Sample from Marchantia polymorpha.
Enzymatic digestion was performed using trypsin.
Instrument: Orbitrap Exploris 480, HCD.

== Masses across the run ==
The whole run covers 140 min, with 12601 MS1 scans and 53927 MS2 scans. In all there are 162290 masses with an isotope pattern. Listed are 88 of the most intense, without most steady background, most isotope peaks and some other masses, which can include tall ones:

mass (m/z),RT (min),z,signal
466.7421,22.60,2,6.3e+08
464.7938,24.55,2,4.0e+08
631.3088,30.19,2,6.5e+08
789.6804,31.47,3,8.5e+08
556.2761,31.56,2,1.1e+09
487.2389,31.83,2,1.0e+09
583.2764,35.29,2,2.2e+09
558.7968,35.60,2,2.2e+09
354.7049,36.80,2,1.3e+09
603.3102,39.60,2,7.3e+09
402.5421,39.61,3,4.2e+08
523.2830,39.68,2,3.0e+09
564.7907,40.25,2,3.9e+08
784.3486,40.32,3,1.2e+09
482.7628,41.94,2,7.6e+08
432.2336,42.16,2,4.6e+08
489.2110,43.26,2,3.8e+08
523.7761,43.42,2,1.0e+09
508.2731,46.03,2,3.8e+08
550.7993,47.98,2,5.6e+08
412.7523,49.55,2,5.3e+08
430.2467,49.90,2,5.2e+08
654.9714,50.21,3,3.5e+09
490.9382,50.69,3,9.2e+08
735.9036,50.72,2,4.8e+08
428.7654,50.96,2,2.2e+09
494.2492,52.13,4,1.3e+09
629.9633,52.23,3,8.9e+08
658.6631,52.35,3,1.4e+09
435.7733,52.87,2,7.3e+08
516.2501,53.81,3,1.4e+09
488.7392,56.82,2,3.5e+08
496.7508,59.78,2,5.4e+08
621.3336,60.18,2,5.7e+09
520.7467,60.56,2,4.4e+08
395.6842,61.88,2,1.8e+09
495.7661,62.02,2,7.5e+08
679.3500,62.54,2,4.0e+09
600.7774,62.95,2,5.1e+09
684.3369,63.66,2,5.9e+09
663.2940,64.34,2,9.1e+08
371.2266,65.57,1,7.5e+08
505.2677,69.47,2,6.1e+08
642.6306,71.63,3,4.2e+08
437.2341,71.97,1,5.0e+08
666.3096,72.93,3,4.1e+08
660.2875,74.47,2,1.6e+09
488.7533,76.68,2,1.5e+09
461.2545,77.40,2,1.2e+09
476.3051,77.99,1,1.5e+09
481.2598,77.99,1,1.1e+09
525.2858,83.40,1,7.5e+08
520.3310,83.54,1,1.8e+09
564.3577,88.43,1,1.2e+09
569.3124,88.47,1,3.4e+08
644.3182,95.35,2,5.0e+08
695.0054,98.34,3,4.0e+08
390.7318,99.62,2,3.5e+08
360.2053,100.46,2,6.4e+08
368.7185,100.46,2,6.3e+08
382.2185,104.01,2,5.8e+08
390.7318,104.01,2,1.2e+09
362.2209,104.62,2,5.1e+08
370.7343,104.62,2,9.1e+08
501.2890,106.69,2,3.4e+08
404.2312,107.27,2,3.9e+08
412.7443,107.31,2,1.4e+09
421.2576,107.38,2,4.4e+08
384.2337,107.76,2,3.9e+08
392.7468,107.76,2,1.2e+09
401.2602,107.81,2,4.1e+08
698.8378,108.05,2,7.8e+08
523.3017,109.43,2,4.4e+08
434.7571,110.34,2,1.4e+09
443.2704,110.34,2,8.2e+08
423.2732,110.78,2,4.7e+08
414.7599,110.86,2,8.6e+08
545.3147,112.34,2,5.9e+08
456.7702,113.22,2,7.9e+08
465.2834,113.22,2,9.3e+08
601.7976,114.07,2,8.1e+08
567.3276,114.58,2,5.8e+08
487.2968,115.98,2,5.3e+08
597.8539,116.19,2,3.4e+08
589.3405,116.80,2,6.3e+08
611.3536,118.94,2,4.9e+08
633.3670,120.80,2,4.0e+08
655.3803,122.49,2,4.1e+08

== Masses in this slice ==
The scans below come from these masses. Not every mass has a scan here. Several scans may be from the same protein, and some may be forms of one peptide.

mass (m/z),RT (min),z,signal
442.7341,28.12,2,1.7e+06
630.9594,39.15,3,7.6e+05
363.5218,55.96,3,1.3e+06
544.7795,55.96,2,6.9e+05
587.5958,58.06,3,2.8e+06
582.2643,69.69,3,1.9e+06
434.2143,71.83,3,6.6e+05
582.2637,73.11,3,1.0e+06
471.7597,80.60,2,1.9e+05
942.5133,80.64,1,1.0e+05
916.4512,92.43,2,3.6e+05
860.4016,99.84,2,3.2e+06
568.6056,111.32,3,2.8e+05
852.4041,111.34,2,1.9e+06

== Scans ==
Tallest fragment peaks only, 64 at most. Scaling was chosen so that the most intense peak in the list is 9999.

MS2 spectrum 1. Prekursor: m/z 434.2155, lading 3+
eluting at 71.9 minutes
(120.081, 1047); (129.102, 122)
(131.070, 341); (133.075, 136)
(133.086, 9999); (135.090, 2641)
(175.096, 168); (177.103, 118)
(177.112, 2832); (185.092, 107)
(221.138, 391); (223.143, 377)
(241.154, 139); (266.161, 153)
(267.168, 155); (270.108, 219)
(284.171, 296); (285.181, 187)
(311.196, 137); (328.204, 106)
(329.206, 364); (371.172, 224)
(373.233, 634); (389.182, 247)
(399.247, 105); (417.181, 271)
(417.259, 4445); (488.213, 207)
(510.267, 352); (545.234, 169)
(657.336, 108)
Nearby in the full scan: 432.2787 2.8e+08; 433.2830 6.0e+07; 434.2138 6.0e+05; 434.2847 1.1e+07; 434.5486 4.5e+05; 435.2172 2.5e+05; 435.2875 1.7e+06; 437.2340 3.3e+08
Call: [Delta:H(2)C(2)]-ADGFAGVFPEHK
Certainty: 40%
From: Plasma membrane ATPase (Mp_3g12390, A0AAF6B024), if the peptide is right
Explained peaks:
120.08	immonium F
510.27	y4
284.17	y2
270.11	b3
488.21	b5
545.23	b6
266.16	y2-18
129.10	y1-18
657.34	y5
185.09	a2

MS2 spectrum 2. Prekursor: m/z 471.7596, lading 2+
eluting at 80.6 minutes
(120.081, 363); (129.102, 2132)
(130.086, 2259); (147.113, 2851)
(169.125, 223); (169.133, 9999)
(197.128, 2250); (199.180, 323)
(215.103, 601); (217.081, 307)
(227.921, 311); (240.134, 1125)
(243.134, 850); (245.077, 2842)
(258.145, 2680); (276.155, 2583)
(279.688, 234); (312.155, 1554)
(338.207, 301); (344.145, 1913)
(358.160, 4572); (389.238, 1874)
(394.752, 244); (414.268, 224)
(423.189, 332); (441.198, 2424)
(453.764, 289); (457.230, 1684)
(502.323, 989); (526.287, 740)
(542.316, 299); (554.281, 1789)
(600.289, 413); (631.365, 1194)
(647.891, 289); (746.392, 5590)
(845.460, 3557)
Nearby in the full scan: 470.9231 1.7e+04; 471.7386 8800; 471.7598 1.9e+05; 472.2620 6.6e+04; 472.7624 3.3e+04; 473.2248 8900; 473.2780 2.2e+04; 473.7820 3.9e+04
Call: PVDELIEK
Certainty: 99%
From: Plasma membrane ATPase (Mp_3g12390, A0AAF6B024)
Explained peaks:
169.13	a2
746.39	y6
358.16	int. DEL
845.46	y7
147.11	y1
245.08	int. DE
258.15	y2-18
276.16	y2
441.20	b4
130.09	y1-17
197.13	b2
129.10	y1-18
344.15	int. VDE
389.24	y3
554.28	b5
457.23	int. VDEL
312.16	b3
631.37	y5
502.32	y4
243.13	int. EL
526.29	a5
215.10	int. VD
423.19	b4-18
217.08	int. DE-28

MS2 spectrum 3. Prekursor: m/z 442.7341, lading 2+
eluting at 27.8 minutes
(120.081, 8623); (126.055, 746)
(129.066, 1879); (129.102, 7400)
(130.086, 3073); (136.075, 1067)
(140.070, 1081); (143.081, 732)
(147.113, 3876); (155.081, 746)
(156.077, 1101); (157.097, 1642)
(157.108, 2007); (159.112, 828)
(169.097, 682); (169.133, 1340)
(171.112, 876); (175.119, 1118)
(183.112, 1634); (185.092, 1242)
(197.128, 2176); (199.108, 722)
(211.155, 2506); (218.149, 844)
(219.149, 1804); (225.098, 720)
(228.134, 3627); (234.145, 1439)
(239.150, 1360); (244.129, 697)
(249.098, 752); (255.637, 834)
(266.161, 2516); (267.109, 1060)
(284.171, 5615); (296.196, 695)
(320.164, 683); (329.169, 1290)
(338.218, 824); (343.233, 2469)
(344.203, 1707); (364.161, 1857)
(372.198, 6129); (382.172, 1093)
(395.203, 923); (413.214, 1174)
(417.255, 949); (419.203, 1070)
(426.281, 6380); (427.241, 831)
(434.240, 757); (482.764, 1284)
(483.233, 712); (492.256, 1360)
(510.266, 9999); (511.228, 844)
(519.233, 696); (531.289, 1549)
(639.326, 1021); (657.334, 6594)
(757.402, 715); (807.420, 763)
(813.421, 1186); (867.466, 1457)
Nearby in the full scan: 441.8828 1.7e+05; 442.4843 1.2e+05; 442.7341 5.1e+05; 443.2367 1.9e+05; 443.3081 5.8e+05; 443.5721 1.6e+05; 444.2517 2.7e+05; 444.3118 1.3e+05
Call: AGVFPEHK
Certainty: 99%
From: Plasma membrane ATPase (Mp_3g12390, A0AAF6B024)
Explained peaks:
510.27	y4
120.08	immonium F
129.10	y1-18
657.33	y5
284.17	y2
147.11	y1
228.13	b3
130.09	y1-17
266.16	y2-18
129.07	b2
364.16	int. PEH
157.10	int. GV
492.26	y4-18
329.17	y5^2
813.42	y7
413.21	y3
267.11	int. EH
639.33	y5-18
395.20	y3-18
511.23	int. FPEH
255.64	y4^2
249.10	int. EH-18
320.16	y5-18^2

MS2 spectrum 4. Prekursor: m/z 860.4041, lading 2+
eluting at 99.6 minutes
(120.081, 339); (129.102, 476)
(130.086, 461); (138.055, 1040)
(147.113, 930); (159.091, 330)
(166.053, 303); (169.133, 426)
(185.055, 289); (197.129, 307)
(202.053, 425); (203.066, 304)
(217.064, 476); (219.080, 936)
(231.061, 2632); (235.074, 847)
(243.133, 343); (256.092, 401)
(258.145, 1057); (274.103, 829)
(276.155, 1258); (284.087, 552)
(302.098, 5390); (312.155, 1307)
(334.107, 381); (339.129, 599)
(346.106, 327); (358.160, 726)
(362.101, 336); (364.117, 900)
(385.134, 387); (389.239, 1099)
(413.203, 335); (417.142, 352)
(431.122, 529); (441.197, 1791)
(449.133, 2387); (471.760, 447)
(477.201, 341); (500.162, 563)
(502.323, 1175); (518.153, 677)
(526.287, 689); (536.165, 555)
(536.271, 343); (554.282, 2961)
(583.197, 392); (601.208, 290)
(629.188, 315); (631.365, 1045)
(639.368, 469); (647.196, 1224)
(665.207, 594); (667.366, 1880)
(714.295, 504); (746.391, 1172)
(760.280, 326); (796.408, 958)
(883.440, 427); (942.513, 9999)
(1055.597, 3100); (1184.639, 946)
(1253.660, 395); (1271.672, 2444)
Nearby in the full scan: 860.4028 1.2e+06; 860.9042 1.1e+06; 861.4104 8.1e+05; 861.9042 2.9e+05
Against scan 2, the neutral mass is about 777.29 Da heavier. Shared peaks include scan 2's y1, y2, y3, y4, y5 and y6.
Call: DDAM[Oxidation]SELPVDELIEK
Certainty: 99%
From: Plasma membrane ATPase (Mp_3g12390, A0AAF6B024)
Explained peaks:
942.51	y8
302.10	b3
1055.60	y9
554.28	int. PVDEL
231.06	b2
1271.67	y11
449.13	b4
667.37	int. PVDELI
441.20	int. PVDE
312.16	int. PVD
276.16	y2
647.20	b6-18
502.32	y4
746.39	y6
389.24	y3
258.15	y2-18
631.37	y5
1184.64	y10
219.08	int. AM[Oxidation]
147.11	y1
364.12	int. M[Oxidation]SE
235.07	int. M[Oxidation]S
274.10	a3
358.16	int. DEL
518.15	b5-18
665.21	b6
536.17	b5
284.09	b3-18
431.12	b4-18
714.30	b7-64
217.06	int. M[Oxidation]S-18
129.10	y1-18
130.09	y1-17
471.76	y8^2
169.13	int. PV-28
1253.66	y11-18
385.13	b4-64
334.11	int. DAM[Oxidation]
243.13	int. EL
477.20	int. M[Oxidation]SEL
346.11	int. M[Oxidation]SE-18
760.28	b7-18
197.13	int. PV
203.07	a2
601.21	b6-64

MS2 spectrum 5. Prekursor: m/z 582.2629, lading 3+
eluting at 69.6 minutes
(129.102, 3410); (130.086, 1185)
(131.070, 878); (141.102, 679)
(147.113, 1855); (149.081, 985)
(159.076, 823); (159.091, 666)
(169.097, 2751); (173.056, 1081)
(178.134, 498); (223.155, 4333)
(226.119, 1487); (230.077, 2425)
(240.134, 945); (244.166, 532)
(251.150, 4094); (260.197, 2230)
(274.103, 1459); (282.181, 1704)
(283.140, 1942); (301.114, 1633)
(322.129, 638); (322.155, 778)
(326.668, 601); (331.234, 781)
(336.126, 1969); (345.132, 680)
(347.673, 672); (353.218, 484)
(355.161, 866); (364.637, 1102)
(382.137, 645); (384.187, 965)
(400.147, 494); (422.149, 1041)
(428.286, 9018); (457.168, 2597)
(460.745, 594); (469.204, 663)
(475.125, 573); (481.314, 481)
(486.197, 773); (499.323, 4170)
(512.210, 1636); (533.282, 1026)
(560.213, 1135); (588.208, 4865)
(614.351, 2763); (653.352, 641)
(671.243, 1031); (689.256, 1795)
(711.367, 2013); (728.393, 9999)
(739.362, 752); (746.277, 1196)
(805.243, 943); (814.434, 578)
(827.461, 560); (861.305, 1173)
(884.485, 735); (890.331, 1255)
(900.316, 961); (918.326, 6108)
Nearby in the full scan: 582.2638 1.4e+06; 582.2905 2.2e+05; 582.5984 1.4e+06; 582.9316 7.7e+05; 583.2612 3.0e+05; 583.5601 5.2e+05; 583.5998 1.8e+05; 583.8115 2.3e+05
Call: HIC[Methylthio]GMTGDGVNDAPALK
Certainty: 99%
From: Plasma membrane ATPase (Mp_3g12390, A0AAF6B024)
Explained peaks:
728.39	y7
428.29	y4
918.33	b9
588.21	b5
223.16	a2
499.32	y5
251.15	b2
129.10	y1-18
614.35	y6
169.10	int. AP
457.17	b4
230.08	int. ND
260.20	y2
711.37	y7-17
336.13	b6-18^2
147.11	y1
689.26	b6
282.18	int. PAL
301.11	int. NDA
274.10	int. TGD
890.33	a9
746.28	b7
130.09	y1-17
861.31	b8
560.21	a5
364.64	b7-18^2
173.06	int. GD
422.15	b8-18^2
671.24	b6-18
900.32	b9-18
240.13	int. APA
355.16	int. DAPA
159.08	int. TG
331.23	y3
884.49	y9
345.13	b6^2
141.10	int. AP-28
382.14	b3-18
827.46	y8
400.15	b3
353.22	int. APAL

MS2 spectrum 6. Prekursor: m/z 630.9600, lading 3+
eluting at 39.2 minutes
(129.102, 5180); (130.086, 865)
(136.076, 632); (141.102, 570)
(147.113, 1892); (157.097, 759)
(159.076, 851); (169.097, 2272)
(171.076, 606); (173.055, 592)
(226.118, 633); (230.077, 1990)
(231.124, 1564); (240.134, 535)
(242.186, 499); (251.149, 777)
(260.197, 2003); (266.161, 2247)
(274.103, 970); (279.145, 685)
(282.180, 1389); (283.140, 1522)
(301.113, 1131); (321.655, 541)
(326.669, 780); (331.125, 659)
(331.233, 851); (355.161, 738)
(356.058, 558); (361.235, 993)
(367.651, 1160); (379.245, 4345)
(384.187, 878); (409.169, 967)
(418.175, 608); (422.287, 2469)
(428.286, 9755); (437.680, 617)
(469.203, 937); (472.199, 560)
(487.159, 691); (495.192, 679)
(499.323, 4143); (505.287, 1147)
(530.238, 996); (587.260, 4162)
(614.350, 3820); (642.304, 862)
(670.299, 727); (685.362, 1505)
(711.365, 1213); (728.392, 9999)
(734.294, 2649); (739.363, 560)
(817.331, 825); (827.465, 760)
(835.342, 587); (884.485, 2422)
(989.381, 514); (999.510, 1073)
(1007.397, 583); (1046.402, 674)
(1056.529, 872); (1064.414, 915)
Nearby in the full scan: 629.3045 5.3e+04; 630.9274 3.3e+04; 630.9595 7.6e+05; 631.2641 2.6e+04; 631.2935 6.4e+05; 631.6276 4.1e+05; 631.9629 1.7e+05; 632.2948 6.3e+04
Compared with scan 5, this peptide measures about 146.09 Da heavier. Recurring here: that scan's y2, y3, y4, y5, y6, y7, y8 and y9. Shifted by that mass, divided by the ion's charge: that scan's b5 to 734.29 (b6 here), b6 to 835.34 (b7 here), b6^2 to 418.18 (b7^2 here), b8 to 1007.40 (b9 here), b9 to 1064.41 (b10 here).
Call: KHIC[Trioxidation]GM[Oxidation]TGDGVNDAPALK
Certainty: 90%
From: Plasma membrane ATPase (Mp_3g12390, A0AAF6B024)
Explained peaks:
728.39	y7
428.29	y4
129.10	y1-18
379.25	b3
587.26	b5
499.32	y5
614.35	y6
734.29	b6
884.49	y9
169.10	int. AP
266.16	b2
260.20	y2
230.08	int. ND
147.11	y1
282.18	int. PAL
711.37	y7-17
367.65	b6^2
301.11	int. NDA
999.51	y10
530.24	b4
361.24	b3-18
274.10	int. TGD
409.17	b7-18^2
1064.41	b10
1056.53	y11
130.09	y1-17
159.08	int. TG
331.23	y3
817.33	b7-18
251.15	int. HI
827.47	y8
157.10	int. GV
355.16	int. DAPA
670.30	b6-64
495.19	b9-18^2
1046.40	b10-18
331.13	int. TGDG
437.68	b8-18^2
418.18	b7^2
173.06	int. GD
835.34	b7
1007.40	b9
141.10	int. AP-28
356.06	int. C[Trioxidation]GM[Oxidation]
240.13	int. APA
989.38	b9-18
242.19	y2-18

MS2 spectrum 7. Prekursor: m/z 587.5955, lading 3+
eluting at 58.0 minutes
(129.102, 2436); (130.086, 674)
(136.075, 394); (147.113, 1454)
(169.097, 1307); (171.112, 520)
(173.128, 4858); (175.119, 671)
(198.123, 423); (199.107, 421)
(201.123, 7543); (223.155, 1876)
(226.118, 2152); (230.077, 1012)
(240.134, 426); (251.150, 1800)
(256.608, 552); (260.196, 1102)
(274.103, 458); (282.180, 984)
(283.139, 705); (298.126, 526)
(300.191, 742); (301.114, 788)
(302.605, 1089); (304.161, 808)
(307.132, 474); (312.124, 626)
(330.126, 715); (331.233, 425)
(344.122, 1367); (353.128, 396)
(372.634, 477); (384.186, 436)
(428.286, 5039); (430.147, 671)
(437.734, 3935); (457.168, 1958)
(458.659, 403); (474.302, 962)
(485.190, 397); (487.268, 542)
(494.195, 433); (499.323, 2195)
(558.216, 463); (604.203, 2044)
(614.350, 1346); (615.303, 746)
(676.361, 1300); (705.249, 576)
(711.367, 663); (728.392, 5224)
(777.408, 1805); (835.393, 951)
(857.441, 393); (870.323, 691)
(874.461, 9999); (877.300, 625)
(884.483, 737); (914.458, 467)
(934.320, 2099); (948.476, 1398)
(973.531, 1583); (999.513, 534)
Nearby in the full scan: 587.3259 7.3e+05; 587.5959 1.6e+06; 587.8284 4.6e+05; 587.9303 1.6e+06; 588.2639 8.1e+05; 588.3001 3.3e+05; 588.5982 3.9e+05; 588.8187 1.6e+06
Relative to scan 5, this peptide measures about 16.00 Da heavier. Recurring here: scan 5's y1, y2, y3, y4, y5, y6, y7 and y9. Shifted by that mass, divided by the ion's charge: that scan's b5 to 604.20, b6 to 705.25, b6^2 to 353.13, b8 to 877.30, b9 to 934.32.
Call: HIC[Methylthio]GM[Oxidation]TGDGVNDAPALK
Certainty: 99%
From: Plasma membrane ATPase (Mp_3g12390, A0AAF6B024)
Explained peaks:
728.39	y7
428.29	y4
129.10	y1-18
499.32	y5
934.32	b9
604.20	b5
457.17	b4
223.16	a2
251.15	b2
147.11	y1
344.12	b6-18^2
614.35	y6
260.20	y2
302.61	b5^2
230.08	int. GDG
282.18	int. PAL
301.11	int. NDA
884.48	y9
870.32	b9-64
130.09	y1-17
430.15	b8-18^2
711.37	y7-17
877.30	b8
705.25	b6
999.51	y10
372.63	b7-18^2
274.10	int. TGD
240.13	int. APA
331.23	y3
458.66	b9-18^2
353.13	b6^2

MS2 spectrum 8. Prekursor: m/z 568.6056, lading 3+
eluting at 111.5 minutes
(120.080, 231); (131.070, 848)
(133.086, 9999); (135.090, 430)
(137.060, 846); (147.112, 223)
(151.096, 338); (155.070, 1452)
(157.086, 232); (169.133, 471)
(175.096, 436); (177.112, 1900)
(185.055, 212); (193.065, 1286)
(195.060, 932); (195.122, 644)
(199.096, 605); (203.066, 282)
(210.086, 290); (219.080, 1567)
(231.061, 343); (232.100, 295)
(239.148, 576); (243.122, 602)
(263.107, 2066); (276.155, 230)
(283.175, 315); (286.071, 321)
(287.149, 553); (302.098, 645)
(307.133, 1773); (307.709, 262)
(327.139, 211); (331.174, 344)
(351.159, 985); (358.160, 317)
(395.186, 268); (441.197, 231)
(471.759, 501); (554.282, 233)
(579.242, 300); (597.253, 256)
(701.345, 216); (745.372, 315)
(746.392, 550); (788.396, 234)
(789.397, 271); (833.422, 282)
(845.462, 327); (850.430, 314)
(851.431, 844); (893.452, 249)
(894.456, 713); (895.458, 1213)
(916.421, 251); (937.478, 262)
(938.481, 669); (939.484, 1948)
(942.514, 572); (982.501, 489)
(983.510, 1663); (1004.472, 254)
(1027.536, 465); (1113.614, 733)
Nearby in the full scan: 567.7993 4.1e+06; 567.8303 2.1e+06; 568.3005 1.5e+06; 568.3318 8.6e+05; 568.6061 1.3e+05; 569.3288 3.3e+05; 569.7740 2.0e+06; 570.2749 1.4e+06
Against scan 4, this peptide measures about 16.00 Da lighter. The peaks in common include that scan's b2, b3, y1, y2, y6, y8 and y8^2.
Call: DDAMSELPVDELIEK
Certainty: 90%
From: Plasma membrane ATPase (Mp_3g12390, A0AAF6B024)
Explained peaks:
302.10	b3
195.12	y3^2
942.51	y8
746.39	y6
471.76	y8^2
231.06	b2
845.46	y7
203.07	a2
276.16	y2
147.11	y1

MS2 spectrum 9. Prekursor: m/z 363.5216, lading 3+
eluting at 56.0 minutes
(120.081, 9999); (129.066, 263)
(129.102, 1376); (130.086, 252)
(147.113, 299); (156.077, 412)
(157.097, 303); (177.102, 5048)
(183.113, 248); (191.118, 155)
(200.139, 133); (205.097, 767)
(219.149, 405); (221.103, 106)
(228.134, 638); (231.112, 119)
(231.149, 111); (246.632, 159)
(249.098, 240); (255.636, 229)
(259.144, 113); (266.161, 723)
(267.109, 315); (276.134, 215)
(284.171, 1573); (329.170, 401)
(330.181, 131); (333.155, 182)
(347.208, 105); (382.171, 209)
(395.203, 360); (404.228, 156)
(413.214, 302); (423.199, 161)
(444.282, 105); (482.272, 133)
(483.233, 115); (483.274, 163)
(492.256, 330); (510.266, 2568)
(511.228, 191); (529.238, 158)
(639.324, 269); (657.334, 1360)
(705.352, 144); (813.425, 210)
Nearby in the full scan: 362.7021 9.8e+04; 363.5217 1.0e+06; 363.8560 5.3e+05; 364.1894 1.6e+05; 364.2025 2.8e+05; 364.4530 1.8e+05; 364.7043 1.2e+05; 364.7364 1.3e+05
Relative to scan 3, this peptide measures about 204.09 Da heavier. Shared peaks include scan 3's y1, y2, y3, y4, y4^2, y5, y5^2 and y7. Shifted by that mass: that scan's b2 to 333.16 (b4 here).
Call: GFAGVFPEHK
Certainty: 99%
From: Plasma membrane ATPase (Mp_3g12390, A0AAF6B024)
Explained peaks:
120.08	immonium F
177.10	a2
510.27	y4
284.17	y2
129.10	y1-18
657.33	y5
205.10	b2
266.16	y2-18
228.13	int. AGV
329.17	y5^2
395.20	y3-18
492.26	y4-18
267.11	int. EH
157.10	int. GV
413.21	y3
147.11	y1
639.32	y5-18
129.07	int. AG
130.09	y1-17
249.10	int. EH-18
255.64	y4^2
276.13	b3
813.43	y7
511.23	int. FPEH
333.16	b4
246.63	y4-18^2

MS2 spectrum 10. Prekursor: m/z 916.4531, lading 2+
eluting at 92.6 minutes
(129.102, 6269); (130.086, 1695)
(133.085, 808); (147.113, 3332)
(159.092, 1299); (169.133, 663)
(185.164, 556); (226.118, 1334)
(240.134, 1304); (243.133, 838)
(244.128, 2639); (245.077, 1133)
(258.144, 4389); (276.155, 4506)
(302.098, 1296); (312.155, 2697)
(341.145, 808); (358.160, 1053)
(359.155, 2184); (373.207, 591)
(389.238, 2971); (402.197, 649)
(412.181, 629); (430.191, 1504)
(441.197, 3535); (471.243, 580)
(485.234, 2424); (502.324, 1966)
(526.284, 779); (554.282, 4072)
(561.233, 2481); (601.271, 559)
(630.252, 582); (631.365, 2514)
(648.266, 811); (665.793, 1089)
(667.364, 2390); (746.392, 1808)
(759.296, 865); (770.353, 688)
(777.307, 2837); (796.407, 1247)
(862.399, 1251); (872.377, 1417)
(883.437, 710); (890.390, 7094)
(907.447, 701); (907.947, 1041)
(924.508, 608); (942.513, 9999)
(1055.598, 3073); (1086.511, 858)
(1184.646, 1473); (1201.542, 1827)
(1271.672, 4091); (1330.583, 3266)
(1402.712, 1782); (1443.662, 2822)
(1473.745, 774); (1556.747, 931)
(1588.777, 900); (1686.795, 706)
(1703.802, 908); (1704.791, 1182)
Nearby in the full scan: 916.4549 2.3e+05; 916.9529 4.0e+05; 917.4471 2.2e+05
Relative to scan 8, this peptide measures about 128.10 Da heavier. Shared peaks include that scan's y1, y2, y6 and y8. Moved by the same mass: that scan's b2 to 359.16 (b3 here), b3 to 430.19 (b4 here).
Call: KDDAMSELPVDELIEK
Certainty: 99%
From: Plasma membrane ATPase (Mp_3g12390, A0AAF6B024)
Explained peaks:
942.51	y8
890.39	b8
129.10	y1-18
276.16	y2
258.14	y2-18
1271.67	y11
554.28	int. PVDEL
441.20	int. PVDE
147.11	y1
1330.58	b12
1055.60	y9
389.24	y3
777.31	b7
1443.66	b13
312.16	int. PVD
244.13	b2
631.37	y5
561.23	b5
667.36	int. PVDELI
359.16	b3
502.32	y4
1201.54	b11
746.39	y6
1402.71	y12
130.09	y1-17
430.19	b4
1184.65	y10
872.38	b8-18
226.12	b2-18
302.10	int. DDA
862.40	a8
245.08	int. DE
665.79	b12^2
358.16	int. DEL
907.95	parent-17^2
1556.75	b14
1703.80	y15
1588.78	y14
759.30	b7-18
1086.51	b10
243.13	int. EL
648.27	b6
341.15	b3-18
1473.75	y13
907.45	parent-18^2
402.20	a4
412.18	b4-18
924.51	y8-18
630.25	b6-18
471.24	int. DELI
601.27	b11^2

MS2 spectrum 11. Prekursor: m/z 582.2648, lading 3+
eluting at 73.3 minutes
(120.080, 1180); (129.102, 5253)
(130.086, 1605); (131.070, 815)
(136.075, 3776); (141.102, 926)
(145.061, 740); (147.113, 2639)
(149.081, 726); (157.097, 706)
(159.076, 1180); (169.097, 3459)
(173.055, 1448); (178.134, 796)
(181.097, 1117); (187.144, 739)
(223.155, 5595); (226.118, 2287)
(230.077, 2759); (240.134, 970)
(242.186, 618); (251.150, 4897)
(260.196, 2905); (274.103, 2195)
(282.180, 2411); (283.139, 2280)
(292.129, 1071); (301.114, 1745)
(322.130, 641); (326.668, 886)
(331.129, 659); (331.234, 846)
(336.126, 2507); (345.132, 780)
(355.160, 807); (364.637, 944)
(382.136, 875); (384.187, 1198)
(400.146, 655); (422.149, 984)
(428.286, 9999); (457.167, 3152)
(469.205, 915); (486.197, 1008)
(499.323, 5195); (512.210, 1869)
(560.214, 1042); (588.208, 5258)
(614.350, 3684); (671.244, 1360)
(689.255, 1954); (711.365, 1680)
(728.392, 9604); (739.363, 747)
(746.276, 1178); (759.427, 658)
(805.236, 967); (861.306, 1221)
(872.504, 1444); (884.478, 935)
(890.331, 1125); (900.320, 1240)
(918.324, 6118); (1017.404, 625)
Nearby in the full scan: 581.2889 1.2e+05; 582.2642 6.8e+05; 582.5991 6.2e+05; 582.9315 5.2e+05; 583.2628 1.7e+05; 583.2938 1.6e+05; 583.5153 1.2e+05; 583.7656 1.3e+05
Same precursor as scan 5, but 4 min later. Shared peaks include that scan's y1, y2, y3, y4, y5, y6, y7 and y9.
Call: HIC[Methylthio]GMTGDGVNDAPALK
Certainty: 99%
From: Plasma membrane ATPase (Mp_3g12390, A0AAF6B024)
Explained peaks:
428.29	y4
728.39	y7
918.32	b9
223.16	a2
588.21	b5
129.10	y1-18
499.32	y5
251.15	b2
614.35	y6
169.10	int. AP
457.17	b4
260.20	y2
230.08	int. ND
147.11	y1
336.13	b6-18^2
282.18	int. PAL
274.10	int. TGD
689.26	b6
301.11	int. NDA
711.37	y7-17
130.09	y1-17
173.06	int. GD
671.24	b6-18
900.32	b9-18
861.31	b8
159.08	int. TG
746.28	b7
890.33	a9
560.21	a5
422.15	b8-18^2
240.13	int. APA
364.64	b7-18^2
884.48	y9
141.10	int. AP-28
382.14	b3-18
331.23	y3
355.16	int. DAPA
345.13	b6^2
145.06	int. GD-28
157.10	int. GV
400.15	b3
242.19	y2-18

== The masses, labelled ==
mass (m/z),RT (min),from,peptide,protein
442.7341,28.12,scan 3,AGVFPEHK,Plasma membrane ATPase (A0AAF6B024)
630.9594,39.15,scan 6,KHIC[Trioxidation]GM[Oxidation]TGDGVNDAPALK,Plasma membrane ATPase (A0AAF6B024)
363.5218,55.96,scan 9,GFAGVFPEHK,Plasma membrane ATPase (A0AAF6B024)
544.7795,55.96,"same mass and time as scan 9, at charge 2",GFAGVFPEHK,Plasma membrane ATPase (A0AAF6B024)
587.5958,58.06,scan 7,HIC[Methylthio]GM[Oxidation]TGDGVNDAPALK,Plasma membrane ATPase (A0AAF6B024)
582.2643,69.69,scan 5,HIC[Methylthio]GMTGDGVNDAPALK,Plasma membrane ATPase (A0AAF6B024)
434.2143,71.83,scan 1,[Delta:H(2)C(2)]-ADGFAGVFPEHK (only a guess),"Plasma membrane ATPase (A0AAF6B024), if the peptide is right"
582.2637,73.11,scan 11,HIC[Methylthio]GMTGDGVNDAPALK,Plasma membrane ATPase (A0AAF6B024)
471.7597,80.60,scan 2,PVDELIEK,Plasma membrane ATPase (A0AAF6B024)
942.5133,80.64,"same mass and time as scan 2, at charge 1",PVDELIEK,Plasma membrane ATPase (A0AAF6B024)
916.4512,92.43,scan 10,KDDAMSELPVDELIEK,Plasma membrane ATPase (A0AAF6B024)
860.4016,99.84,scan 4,DDAM[Oxidation]SELPVDELIEK,Plasma membrane ATPase (A0AAF6B024)
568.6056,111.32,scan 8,DDAMSELPVDELIEK,Plasma membrane ATPase (A0AAF6B024)
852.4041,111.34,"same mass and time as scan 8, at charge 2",DDAMSELPVDELIEK,Plasma membrane ATPase (A0AAF6B024)

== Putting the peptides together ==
- Scans 2, 3, 4, 5, 6, 7, 8, 9, 10 and 11: 7 peptides of Plasma membrane ATPase (Mp_3g12390, A0AAF6B024). These scans cover residues 546-561, 564-573 and 584-601 of its 952 residues. Scan 1 may belong here too.